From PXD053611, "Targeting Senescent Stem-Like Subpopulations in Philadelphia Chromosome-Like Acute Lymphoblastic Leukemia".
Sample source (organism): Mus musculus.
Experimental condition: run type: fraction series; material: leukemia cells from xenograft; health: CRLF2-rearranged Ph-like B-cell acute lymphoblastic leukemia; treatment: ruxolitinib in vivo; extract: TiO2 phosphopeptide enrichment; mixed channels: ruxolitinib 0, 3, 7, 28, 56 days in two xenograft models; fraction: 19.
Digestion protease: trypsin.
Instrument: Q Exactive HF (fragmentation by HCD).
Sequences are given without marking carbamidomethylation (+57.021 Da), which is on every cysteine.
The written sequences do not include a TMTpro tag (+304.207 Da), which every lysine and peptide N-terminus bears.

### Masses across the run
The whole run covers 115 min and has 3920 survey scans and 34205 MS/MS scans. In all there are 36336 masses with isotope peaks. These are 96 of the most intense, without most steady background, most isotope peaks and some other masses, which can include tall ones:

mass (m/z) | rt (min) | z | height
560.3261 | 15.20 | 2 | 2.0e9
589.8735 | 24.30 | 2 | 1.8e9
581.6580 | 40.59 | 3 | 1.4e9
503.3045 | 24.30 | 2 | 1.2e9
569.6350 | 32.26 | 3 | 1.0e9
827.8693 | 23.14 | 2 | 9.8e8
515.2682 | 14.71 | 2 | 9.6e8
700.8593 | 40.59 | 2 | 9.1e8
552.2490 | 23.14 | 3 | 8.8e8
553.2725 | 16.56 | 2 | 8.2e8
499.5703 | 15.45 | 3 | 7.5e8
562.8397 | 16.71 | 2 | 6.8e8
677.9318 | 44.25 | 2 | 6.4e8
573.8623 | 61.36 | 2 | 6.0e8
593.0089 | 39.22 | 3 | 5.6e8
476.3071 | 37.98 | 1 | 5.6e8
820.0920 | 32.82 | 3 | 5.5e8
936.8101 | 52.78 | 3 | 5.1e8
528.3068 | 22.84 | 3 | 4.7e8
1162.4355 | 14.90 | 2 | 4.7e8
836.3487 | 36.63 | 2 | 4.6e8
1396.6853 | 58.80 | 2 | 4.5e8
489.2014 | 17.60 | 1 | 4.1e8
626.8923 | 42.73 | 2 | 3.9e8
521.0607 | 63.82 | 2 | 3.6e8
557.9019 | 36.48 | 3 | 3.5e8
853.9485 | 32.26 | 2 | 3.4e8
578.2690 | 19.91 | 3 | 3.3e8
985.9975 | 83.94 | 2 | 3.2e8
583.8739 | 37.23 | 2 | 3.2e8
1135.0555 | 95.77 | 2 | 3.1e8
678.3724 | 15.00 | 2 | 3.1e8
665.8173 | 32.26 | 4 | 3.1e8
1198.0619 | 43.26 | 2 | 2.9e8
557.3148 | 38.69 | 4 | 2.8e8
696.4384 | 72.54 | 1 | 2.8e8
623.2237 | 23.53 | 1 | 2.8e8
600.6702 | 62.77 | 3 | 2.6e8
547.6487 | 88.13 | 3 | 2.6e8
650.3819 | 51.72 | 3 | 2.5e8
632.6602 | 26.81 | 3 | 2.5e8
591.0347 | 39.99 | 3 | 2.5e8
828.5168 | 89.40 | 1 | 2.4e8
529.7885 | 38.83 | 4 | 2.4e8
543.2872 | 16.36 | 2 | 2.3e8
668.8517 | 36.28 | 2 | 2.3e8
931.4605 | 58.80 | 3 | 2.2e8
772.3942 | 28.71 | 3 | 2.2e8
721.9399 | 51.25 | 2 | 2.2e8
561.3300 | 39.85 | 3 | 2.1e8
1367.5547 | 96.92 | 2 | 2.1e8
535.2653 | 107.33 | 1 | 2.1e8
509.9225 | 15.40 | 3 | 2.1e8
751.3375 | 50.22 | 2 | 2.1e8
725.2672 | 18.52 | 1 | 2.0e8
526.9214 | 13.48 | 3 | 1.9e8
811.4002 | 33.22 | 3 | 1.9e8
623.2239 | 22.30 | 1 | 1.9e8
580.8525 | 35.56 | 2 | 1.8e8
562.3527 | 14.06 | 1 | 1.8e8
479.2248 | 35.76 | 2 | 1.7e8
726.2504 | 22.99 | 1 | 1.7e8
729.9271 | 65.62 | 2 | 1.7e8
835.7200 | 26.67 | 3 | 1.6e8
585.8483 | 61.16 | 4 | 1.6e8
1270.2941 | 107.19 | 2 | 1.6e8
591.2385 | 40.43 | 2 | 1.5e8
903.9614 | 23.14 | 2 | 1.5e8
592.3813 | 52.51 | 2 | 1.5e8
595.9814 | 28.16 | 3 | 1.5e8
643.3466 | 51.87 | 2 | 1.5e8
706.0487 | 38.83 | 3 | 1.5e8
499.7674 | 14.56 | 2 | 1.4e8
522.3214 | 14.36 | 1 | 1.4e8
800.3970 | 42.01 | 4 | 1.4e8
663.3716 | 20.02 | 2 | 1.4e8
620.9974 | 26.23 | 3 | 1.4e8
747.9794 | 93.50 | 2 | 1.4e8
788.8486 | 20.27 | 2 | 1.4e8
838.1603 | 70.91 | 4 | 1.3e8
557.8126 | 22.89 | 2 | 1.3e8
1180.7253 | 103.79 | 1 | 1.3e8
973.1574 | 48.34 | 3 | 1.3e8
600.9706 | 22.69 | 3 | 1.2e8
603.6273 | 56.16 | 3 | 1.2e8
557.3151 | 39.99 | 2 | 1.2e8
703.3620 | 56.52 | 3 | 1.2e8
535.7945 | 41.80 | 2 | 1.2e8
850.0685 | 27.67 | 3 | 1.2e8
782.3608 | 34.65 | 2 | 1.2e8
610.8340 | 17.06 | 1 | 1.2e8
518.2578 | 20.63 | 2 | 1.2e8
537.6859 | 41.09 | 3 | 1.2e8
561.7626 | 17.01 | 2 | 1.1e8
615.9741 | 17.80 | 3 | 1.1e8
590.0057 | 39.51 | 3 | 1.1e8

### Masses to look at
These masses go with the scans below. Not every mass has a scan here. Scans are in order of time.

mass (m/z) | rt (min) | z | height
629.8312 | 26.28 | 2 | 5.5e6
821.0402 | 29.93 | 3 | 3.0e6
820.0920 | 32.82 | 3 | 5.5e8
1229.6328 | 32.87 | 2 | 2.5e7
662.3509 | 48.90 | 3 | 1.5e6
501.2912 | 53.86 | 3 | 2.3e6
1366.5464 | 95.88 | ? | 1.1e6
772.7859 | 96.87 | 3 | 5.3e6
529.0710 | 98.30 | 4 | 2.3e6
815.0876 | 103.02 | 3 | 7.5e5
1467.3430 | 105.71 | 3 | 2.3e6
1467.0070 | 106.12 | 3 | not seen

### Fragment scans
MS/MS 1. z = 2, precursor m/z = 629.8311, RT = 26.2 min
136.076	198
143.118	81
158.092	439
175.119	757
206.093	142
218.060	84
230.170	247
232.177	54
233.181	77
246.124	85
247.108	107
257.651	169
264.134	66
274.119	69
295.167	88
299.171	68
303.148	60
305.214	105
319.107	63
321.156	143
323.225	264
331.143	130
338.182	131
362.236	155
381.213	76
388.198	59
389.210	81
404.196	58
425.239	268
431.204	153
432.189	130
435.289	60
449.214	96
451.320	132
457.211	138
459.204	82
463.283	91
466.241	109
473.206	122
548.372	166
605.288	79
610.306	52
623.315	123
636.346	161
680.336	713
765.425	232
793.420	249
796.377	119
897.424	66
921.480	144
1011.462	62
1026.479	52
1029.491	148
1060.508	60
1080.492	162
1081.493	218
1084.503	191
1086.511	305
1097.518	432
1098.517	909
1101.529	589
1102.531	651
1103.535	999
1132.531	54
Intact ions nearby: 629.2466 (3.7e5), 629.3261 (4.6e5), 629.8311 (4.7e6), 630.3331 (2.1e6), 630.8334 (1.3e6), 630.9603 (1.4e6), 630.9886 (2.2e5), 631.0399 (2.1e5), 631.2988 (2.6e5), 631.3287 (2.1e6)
Peak labels: y1+ (175.119), b4+ (680.336), y1-NH3+ (158.092), b5+ (793.420), a5+ (765.425), Imm-Y (136.076), y5+ (636.346), b1+ (362.236), b6+ (921.480), y2-NH3+ (321.156), y2+ (338.182), int(CGI) (331.143), int(TCGI) (432.189), b3+ (623.315), y6+ (796.377), y3+ (466.241), intact tag (305.214), y7++ (449.214), b2+ (463.283), int(CGIQ) (459.204), int(GIQ) (299.171), y7+ (897.424), int(TCG) (319.107), a2+ (435.289)
Candidate peptides:
1) GTCGIQYR (0.99)

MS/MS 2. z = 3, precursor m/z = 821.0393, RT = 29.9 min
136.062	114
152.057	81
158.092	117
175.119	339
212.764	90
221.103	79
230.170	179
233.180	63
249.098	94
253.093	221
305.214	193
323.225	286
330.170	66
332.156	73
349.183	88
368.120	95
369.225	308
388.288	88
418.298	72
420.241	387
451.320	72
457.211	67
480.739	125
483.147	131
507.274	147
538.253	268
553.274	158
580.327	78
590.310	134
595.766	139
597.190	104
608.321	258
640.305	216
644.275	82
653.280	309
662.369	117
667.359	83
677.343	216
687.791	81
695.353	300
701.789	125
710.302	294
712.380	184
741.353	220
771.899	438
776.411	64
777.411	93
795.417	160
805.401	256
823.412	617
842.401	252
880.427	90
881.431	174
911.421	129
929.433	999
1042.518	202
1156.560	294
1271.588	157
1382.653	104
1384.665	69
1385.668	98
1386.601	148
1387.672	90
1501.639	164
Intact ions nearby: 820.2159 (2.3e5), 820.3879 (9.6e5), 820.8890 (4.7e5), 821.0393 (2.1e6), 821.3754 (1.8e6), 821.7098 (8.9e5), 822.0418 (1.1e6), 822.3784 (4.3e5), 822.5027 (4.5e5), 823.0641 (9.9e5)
Peak labels: y9+ (929.433), b5+ (823.412), b1+ (420.241), y1+ (175.119), b9++ (653.280), b4+ (695.353), y11+ (1156.560), b10++ (710.302), b7++ (538.253), b3+ (608.321), b5-H2O+ (805.401), y8+ (842.401), int(HD) (253.093), y7+ (741.353), y6+ (640.305), b4-H2O+ (677.343), y10+ (1042.518), intact tag (305.214), y14+ (1501.639), a5+ (795.417), y5+ (553.274), y12+ (1271.588), b2+ (507.274), b8++ (595.766), b3-H2O+ (590.310), int(HDDD) (483.147), b10-NH3++ (701.789), b6++ (480.739), y1-NH3+ (158.092), int(HDD) (368.120), y3+ (349.183), a4+ (667.359), b9-H2O++ (644.275), a3+ (580.327), y3-NH3+ (332.156)
Candidate peptides:
1) DSTSQHDDDNISTTSGFSSR (0.99)

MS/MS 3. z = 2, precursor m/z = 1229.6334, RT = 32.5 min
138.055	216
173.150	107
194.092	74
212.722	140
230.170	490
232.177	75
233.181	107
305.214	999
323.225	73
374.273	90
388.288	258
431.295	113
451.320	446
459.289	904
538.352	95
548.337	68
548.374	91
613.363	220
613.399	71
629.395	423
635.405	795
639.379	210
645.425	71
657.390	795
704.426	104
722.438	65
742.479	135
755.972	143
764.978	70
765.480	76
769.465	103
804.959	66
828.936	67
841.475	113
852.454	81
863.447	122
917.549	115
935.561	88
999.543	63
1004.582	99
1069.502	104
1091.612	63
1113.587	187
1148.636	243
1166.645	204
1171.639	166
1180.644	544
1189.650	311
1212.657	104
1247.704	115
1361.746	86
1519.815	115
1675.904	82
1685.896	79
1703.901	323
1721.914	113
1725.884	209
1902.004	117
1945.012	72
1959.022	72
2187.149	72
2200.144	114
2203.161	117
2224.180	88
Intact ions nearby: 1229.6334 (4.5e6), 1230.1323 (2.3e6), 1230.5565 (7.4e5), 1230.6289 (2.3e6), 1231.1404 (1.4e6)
Peak labels: intact tag (305.214), b2+ (459.289), y3+ (635.405), b4+ (657.390), prec-H3PO4++ (1180.644), y1+ (451.320), a4+ (629.395), y15-H3PO4+ (1703.901), y9-H3PO4+ (1148.636), b4-H2O+ (639.379), b16-H3PO4+ (1725.884), b9+ (1113.587), b16-H3PO4++ (863.447), y17-H3PO4+ (1902.004), y6-H3PO4+ (917.549), y13-H3PO4+ (1519.815), y10-H3PO4+ (1247.704), a2+ (431.295), b6+ (841.475), y4-H3PO4+ (704.426), b10+ (1212.657), y7-H3PO4+ (1004.582), y2+ (538.352), a1+ (374.273), y11-H3PO4+ (1361.746), y15-H3PO4++ (852.454), y18-H3PO4+ (1959.022), b15++ (828.936), b8+ (999.543), y8-H3PO4+ (1091.612)
Candidate peptides:
1) PGPTPSGTNVGSSGRS[+79.9663]PSK (0.95)
2) PGPTPSGTNVGSS[+79.9663]GRSPSK (0.05)

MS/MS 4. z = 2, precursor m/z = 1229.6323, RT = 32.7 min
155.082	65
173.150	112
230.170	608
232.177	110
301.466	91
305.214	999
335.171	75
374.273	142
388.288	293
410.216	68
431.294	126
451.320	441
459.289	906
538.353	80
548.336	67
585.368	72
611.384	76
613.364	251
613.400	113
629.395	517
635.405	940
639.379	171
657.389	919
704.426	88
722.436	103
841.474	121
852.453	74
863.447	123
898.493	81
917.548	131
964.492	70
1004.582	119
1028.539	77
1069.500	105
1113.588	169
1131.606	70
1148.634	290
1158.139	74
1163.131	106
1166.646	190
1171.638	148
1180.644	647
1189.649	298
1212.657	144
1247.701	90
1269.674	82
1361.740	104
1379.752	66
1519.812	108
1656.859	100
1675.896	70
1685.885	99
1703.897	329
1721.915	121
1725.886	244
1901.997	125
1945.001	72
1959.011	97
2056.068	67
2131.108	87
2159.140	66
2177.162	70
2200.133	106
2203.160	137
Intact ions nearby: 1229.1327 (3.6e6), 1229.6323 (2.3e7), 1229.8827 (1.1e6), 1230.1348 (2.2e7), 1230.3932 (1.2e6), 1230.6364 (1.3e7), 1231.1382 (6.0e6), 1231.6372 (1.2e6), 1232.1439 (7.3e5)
The same precursor as scan 3 and at about the same time. The peaks in common include that scan's b2+, b4+, b6+, b9+, b10+, y1+, y2+ and y3+.
Peak labels: intact tag (305.214), y3+ (635.405), b4+ (657.389), b2+ (459.289), prec-H3PO4++ (1180.644), a4+ (629.395), y1+ (451.320), y15-H3PO4+ (1703.897), y9-H3PO4+ (1148.634), b16-H3PO4+ (1725.886), b4-H2O+ (639.379), b9+ (1113.588), b10+ (1212.657), a1+ (374.273), y6-H3PO4+ (917.548), a2+ (431.294), y17-H3PO4+ (1901.997), b16-H3PO4++ (863.447), b6+ (841.474), y7-H3PO4+ (1004.582), y13-H3PO4+ (1519.812), y11-H3PO4+ (1361.740), b15+ (1656.859), y18-H3PO4+ (1959.011), y10-H3PO4+ (1247.701), y4-H3PO4+ (704.426), b11+ (1269.674), b7+ (898.493), y2+ (538.353), y15-H3PO4++ (852.453), int(GP) (155.082)
Candidate peptides:
1) PGPTPSGTNVGSSGRS[+79.9663]PSK (0.99)

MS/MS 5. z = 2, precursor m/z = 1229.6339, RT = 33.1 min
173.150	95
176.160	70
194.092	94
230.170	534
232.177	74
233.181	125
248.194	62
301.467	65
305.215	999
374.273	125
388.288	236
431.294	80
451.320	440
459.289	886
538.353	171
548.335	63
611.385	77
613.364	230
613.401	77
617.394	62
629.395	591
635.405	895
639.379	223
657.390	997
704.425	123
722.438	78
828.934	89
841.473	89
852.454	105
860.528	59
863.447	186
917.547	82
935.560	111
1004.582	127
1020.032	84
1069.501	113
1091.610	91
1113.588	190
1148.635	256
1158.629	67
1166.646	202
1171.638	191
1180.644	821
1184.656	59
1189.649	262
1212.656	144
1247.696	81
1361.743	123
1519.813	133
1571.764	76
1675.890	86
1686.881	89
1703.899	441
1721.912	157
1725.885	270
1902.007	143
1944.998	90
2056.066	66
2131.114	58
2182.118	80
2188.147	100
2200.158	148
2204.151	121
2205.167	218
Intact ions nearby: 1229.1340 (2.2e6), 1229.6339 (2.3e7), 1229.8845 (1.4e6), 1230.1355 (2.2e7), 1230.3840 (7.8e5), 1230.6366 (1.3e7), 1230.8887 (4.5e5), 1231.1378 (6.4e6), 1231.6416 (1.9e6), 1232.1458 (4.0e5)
Same precursor as scan 3. The peaks in common include scan 3's b4+, b6+, b9+, b10+, b15++, y1+, y2+ and y3+.
Peak labels: intact tag (305.215), b4+ (657.390), y3+ (635.405), b2+ (459.289), prec-H3PO4++ (1180.644), a4+ (629.395), y15-H3PO4+ (1703.899), y1+ (451.320), b16-H3PO4+ (1725.885), y9-H3PO4+ (1148.635), b4-H2O+ (639.379), b9+ (1113.588), b16-H3PO4++ (863.447), y2+ (538.353), b10+ (1212.656), y17-H3PO4+ (1902.007), y13-H3PO4+ (1519.813), y7-H3PO4+ (1004.582), a1+ (374.273), y11-H3PO4+ (1361.743), y4-H3PO4+ (704.425), y15-H3PO4++ (852.454), y8-H3PO4+ (1091.610), b6+ (841.473), b15++ (828.934), y6-H3PO4+ (917.547), y10-H3PO4+ (1247.696), a2+ (431.294), y3-H2O+ (617.394), a10+ (1184.656), y5-H3PO4+ (860.528)
Candidate peptides:
1) PGPTPSGTNVGSSGRS[+79.9663]PSK (0.98)

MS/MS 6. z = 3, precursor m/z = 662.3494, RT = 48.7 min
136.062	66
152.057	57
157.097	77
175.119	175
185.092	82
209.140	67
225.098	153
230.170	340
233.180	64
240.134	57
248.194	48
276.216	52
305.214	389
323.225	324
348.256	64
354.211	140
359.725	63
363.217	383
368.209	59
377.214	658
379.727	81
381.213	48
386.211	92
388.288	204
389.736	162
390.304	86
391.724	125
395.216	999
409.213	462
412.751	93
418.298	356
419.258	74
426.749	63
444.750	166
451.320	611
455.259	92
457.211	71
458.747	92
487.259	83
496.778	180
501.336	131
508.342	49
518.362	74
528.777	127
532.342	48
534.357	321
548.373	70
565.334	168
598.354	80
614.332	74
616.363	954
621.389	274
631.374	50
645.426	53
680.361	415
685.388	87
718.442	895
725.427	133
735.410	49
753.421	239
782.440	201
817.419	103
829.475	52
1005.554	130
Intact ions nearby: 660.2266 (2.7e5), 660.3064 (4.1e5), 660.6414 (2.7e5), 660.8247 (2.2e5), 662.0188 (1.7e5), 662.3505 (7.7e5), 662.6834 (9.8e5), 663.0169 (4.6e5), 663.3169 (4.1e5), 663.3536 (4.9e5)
Peak labels: b3-CH4SO+ (616.363), y4-CH4SO+ (718.442), y1+ (451.320), b4++ (409.213), b3+ (680.361), intact tag (305.214), b1+ (418.298), y2-CH4SO+ (534.357), y3-CH4SO+ (621.389), b4-CH4SO+ (753.421), y4+ (782.440), b2+ (565.334), b2-CH4SO+ (501.336), y7-CH4SO+ (1005.554), b7-H2O++ (528.777), y4++ (391.724), b4+ (817.419), b5++ (458.747), y3+ (685.388), a1+ (390.304), b6++ (487.259), y2+ (598.354), y4-CH4SO++ (359.725)
Candidate peptides:
1) LM[+15.9949]DHVGTEPSM[+15.9949]K (0.99)

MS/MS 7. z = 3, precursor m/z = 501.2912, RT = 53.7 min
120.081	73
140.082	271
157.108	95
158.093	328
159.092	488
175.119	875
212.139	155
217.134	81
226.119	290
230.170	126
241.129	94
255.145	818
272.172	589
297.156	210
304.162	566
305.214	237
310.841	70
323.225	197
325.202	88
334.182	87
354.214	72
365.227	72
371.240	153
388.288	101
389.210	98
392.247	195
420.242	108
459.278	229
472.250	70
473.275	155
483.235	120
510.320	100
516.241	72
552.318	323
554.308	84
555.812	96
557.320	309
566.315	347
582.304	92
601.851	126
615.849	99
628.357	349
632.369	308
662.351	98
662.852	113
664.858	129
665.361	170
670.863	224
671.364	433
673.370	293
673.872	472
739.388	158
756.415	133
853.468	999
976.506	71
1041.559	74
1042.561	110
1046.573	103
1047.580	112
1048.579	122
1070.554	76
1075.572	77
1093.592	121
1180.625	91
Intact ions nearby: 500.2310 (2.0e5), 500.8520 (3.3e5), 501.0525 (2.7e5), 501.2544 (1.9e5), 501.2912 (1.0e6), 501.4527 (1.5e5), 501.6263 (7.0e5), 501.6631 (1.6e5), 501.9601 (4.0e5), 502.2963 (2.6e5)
Peak labels: y7+ (853.468), y1+ (175.119), y2-NH3+ (255.145), y2+ (272.172), Imm-W (159.092), y5+ (628.357), b7++ (566.315), y1-NH3+ (158.093), y4+ (557.320), b3-NH3+ (632.369), int(PQ) (226.119), intact tag (305.214), int(PQA) (297.156), b1+ (392.247), y6-NH3+ (739.388), b6++ (473.275), y3+ (371.240), y6+ (756.415), y9-NH3+ (1093.592), int(PQAW) (483.235), b8++ (615.849), y9++ (555.812), y1-H2O+ (157.108), int(PQAWV) (582.304), b3++ (325.202), y3-NH3+ (354.214)
Candidate peptides:
1) STRPQAWVPR (0.99)

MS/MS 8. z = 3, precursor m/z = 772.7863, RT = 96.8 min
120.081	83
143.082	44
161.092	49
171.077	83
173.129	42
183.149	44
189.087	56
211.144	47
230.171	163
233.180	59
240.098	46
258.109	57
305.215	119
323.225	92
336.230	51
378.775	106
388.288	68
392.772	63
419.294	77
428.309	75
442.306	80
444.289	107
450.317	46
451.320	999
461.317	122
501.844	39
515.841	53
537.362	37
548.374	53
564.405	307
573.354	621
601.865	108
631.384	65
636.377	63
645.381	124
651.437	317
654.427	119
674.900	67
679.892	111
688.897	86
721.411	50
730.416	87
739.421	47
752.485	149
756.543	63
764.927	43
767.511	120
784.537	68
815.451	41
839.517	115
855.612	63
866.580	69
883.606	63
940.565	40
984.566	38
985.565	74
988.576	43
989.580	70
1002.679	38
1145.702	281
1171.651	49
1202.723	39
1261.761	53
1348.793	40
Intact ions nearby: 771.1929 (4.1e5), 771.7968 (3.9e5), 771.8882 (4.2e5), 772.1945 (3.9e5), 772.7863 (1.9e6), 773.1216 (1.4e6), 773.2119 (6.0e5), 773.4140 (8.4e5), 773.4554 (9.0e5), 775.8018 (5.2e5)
Peak labels: y1+ (451.320), b7++ (573.354), y3+ (651.437), y2+ (564.405), b7+ (1145.702), y4+ (752.485), b9++ (645.381), b1+ (461.317), b4-NH3+ (767.511), b3-NH3+ (654.427), intact tag (305.215), y5+ (839.517), b10-H2O++ (679.892), b8++ (601.865), b11-H2O++ (730.416), b10++ (688.897), int(ST-H2O) (171.077), Imm-F (120.081), b5++ (442.306), b5-NH3+ (866.580), b4+ (784.537), a4+ (756.543), a5+ (855.612), b5+ (883.606), b9-H2O++ (636.377), b4++ (392.772), int(ST) (189.087), b6++ (515.841), b3++ (336.230), int(ST-CO) (161.092), y9+ (1171.651), int(PL) (211.144), b11++ (739.421), int(PL-CO) (183.149), y6+ (940.565), b8+ (1202.723)
Candidate peptides:
1) RPLIVFDGSSTSTSIK (0.99)

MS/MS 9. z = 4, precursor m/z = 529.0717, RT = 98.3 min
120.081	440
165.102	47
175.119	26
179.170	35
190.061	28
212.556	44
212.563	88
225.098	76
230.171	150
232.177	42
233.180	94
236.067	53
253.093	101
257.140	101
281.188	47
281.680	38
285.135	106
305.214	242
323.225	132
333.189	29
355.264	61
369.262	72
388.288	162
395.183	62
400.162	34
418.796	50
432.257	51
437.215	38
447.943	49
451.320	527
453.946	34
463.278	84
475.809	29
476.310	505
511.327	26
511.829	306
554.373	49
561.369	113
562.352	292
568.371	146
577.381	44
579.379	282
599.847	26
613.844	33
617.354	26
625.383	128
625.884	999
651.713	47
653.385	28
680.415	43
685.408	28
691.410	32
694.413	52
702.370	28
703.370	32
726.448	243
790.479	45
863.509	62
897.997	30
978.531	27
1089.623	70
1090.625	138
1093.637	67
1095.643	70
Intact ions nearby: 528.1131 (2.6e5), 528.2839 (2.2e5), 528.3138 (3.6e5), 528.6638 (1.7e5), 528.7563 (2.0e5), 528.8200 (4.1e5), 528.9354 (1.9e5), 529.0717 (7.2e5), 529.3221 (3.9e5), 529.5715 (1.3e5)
Peak labels: b6++ (625.884), y1+ (451.320), b3++ (476.310), Imm-F (120.081), b4++ (511.829), y2-NH3+ (562.352), y2+ (579.379), y3+ (726.448), intact tag (305.214), b5++ (568.371), y2-H2O+ (561.369), int(HF) (285.135), int(DH) (253.093), int(HF-CO) (257.140), b7+++ (463.278), int(DH-CO) (225.098), b1++ (369.262), y4+ (863.509), b7++ (694.413), y4++ (432.257), b2++ (418.796), y2-NH3++ (281.680), int(ALDH) (437.215), int(DHF) (400.162), b7-H2O++ (685.408), y5+ (978.531)
Candidate peptides:
1) KVDALDHFQK (0.99)

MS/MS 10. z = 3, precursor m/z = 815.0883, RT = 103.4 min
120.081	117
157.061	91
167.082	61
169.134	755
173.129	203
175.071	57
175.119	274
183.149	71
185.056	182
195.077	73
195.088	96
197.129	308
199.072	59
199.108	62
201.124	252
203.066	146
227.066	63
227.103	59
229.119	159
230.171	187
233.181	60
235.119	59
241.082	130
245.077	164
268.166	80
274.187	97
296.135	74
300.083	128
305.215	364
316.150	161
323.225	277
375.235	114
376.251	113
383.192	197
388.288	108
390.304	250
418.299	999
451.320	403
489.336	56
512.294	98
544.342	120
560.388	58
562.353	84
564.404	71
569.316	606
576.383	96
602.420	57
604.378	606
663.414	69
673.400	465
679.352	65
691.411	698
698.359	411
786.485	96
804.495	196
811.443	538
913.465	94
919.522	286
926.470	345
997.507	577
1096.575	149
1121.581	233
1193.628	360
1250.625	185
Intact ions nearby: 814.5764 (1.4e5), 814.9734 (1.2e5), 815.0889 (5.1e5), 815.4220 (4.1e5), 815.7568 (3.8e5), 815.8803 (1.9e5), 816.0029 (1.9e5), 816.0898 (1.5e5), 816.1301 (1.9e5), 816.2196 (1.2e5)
Peak labels: b1+ (418.299), int(PV-CO) (169.134), b3+ (691.411), y5+ (569.316), b2+ (604.378), y9+ (997.507), y7+ (811.443), b3-H2O+ (673.400), y6+ (698.359), intact tag (305.215), y11+ (1193.628), y8+ (926.470), int(PV) (197.129), b5+ (919.522), y1+ (175.119), int(SL) (201.124), a1+ (390.304), b7+ (1121.581), int(SL-CO) (173.129), int(PVAD) (383.192), b4+ (804.495), b8+ (1250.625), int(DS-H2O) (185.056), int(DE) (245.077), int(SLD) (316.150), int(LD) (229.119), y10+ (1096.575), int(DS) (203.066), y3+ (375.235), y4+ (512.294), y2+ (274.187), a2+ (576.383), b4-H2O+ (786.485), int(GH) (195.088), int(PVA) (268.166), int(GHT) (296.135), a3+ (663.414), int(DE-H2O) (227.066), int(EP-CO) (199.108), int(EP) (227.103), int(DS-CO) (175.071)
Candidate peptides:
1) LWSLDSDEPVADIEGHTVR (0.99)

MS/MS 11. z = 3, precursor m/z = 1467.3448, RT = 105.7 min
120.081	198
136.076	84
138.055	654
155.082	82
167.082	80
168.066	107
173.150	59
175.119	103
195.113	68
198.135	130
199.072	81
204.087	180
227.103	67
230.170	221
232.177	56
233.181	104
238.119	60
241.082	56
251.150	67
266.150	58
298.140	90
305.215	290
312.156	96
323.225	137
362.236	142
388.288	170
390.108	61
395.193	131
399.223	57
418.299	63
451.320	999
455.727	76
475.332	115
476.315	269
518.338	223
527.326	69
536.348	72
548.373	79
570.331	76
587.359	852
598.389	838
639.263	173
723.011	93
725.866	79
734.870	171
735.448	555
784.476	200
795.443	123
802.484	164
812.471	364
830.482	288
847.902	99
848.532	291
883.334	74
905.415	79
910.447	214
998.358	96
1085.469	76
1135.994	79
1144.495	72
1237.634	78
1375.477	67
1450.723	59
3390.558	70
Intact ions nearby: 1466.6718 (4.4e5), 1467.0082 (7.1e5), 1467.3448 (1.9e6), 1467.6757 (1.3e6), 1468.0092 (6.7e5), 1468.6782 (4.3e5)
Peak labels: y1+ (451.320), b3-H3PO4+ (587.359), y2+ (598.389), y3+ (735.448), b5-H3PO4+ (812.471), y4+ (848.532), intact tag (305.215), b2+ (518.338), b5+ (910.447), Imm-F (120.081), int(PPAEED) (639.263), b1+ (362.236), int(PPAE) (395.193), b13-H3PO4++ (847.902), int(PAE) (298.140), Imm-Y (136.076), b11-H3PO4++ (725.866), b14-H3PO4++ (905.415), y7+ (1237.634), b5++ (455.727), b18-H3PO4++ (1144.495), int(PP) (195.113), int(LH) (251.150), int(NCD) (390.108), b11-H3PO4+ (1450.723), int(PPA) (266.150), int(VAID) (399.223)
Candidate peptides:
1) GRS[+79.9663]PQPPAEEDEDDFDDTLVAIDTYNCDLHFK via the M+2 peak (0.90)

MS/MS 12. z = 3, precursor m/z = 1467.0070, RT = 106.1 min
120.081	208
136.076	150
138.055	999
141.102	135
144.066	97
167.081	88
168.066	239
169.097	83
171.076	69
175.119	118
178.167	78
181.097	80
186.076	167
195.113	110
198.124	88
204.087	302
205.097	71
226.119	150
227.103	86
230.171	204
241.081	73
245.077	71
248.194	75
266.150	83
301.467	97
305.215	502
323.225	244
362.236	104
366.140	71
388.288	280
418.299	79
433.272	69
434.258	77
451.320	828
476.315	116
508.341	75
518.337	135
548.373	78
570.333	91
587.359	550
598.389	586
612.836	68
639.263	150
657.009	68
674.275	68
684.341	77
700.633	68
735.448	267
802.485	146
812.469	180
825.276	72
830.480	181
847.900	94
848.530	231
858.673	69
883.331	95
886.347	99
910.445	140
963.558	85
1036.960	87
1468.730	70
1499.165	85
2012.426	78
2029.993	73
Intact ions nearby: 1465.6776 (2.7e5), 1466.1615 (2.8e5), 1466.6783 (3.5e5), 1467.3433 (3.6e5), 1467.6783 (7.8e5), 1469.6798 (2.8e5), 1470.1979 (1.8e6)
Peak labels: y1+ (451.320), y2+ (598.389), b3-H3PO4+ (587.359), intact tag (305.215), y3+ (735.448), y4+ (848.530), Imm-F (120.081), b5-H3PO4+ (812.469), Imm-Y (136.076), int(PPAEED) (639.263), b5+ (910.445), b2+ (518.337), b1+ (362.236), b13-H3PO4++ (847.900), y5+ (963.558), int(PPA) (266.150)
Candidate peptides:
1) GRS[+79.9663]PQPPAEEDEDDFDDTLVAIDTYNCDLHFK via the M+1 peak (0.80)
2) GRSPQPPAEEDEDDFDDTLVAIDT[+79.9663]YNCDLHFK via the M+1 peak (0.05)
3) other (0.15)

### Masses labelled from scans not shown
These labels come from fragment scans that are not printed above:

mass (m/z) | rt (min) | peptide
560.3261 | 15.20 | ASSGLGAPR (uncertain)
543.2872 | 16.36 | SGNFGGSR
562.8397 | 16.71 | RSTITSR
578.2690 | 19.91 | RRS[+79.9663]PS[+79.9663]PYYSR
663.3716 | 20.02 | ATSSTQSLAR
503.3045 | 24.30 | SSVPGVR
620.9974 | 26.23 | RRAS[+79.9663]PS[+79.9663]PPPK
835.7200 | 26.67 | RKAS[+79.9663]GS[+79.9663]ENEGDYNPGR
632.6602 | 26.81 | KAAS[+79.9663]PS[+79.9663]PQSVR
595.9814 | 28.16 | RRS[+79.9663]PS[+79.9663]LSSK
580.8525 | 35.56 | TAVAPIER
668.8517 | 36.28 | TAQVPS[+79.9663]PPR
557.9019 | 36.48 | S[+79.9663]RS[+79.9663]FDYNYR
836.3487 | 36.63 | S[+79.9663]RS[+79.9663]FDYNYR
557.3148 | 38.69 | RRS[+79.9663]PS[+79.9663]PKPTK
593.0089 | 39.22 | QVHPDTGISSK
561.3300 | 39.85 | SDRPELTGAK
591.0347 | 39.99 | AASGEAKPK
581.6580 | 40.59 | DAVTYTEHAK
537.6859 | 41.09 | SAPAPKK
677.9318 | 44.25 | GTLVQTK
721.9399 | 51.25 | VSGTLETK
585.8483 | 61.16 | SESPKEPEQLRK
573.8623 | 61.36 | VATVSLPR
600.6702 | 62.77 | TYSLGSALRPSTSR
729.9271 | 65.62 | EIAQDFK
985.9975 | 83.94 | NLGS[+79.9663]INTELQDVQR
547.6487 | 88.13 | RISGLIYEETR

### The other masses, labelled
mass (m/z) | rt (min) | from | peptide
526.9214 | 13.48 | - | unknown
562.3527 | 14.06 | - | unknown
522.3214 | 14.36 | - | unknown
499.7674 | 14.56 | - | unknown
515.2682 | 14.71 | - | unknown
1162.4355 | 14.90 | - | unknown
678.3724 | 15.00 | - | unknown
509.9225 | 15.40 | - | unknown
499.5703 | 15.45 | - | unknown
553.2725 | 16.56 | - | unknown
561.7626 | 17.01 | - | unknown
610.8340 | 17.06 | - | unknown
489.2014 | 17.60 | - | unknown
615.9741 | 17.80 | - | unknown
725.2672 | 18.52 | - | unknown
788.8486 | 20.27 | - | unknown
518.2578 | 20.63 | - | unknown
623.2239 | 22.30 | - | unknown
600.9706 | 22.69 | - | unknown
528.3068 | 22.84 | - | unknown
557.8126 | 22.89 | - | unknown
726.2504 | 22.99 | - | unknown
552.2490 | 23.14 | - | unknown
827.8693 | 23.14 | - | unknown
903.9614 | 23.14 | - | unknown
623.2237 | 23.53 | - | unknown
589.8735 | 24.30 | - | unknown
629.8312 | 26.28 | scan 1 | GTCGIQYR
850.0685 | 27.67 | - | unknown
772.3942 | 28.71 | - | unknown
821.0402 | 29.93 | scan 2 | DSTSQHDDDNISTTSGFSSR
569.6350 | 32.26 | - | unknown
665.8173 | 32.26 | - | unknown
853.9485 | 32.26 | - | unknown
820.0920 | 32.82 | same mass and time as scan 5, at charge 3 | PGPTPSGTNVGSSGRS[+79.9663]PSK
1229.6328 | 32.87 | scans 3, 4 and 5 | PGPTPSGTNVGSSGRS[+79.9663]PSK
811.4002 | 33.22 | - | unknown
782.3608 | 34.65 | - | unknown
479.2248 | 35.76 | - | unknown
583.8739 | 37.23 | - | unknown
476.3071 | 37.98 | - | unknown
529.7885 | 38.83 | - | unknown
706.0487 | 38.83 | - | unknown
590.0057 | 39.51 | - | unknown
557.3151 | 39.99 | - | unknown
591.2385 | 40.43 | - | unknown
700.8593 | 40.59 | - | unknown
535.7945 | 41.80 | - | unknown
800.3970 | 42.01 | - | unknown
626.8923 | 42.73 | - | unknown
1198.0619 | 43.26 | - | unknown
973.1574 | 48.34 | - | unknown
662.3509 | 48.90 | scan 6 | LM[+15.9949]DHVGTEPSM[+15.9949]K
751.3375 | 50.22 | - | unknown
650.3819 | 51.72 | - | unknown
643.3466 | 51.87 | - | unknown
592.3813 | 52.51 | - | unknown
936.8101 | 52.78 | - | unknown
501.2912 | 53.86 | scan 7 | STRPQAWVPR
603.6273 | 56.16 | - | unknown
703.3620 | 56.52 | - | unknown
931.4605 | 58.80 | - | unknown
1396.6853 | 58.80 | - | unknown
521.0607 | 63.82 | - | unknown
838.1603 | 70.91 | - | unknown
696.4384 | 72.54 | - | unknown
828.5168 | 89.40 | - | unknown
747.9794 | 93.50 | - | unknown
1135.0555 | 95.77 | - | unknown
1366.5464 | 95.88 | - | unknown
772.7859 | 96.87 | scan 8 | RPLIVFDGSSTSTSIK
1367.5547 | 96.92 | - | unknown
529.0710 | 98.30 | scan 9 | KVDALDHFQK
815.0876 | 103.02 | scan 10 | LWSLDSDEPVADIEGHTVR
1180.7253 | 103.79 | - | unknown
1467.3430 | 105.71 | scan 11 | GRS[+79.9663]PQPPAEEDEDDFDDTLVAIDTYNCDLHFK via the M+2 peak
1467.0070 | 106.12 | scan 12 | GRS[+79.9663]PQPPAEEDEDDFDDTLVAIDTYNCDLHFK via the M+1 peak (site uncertain)
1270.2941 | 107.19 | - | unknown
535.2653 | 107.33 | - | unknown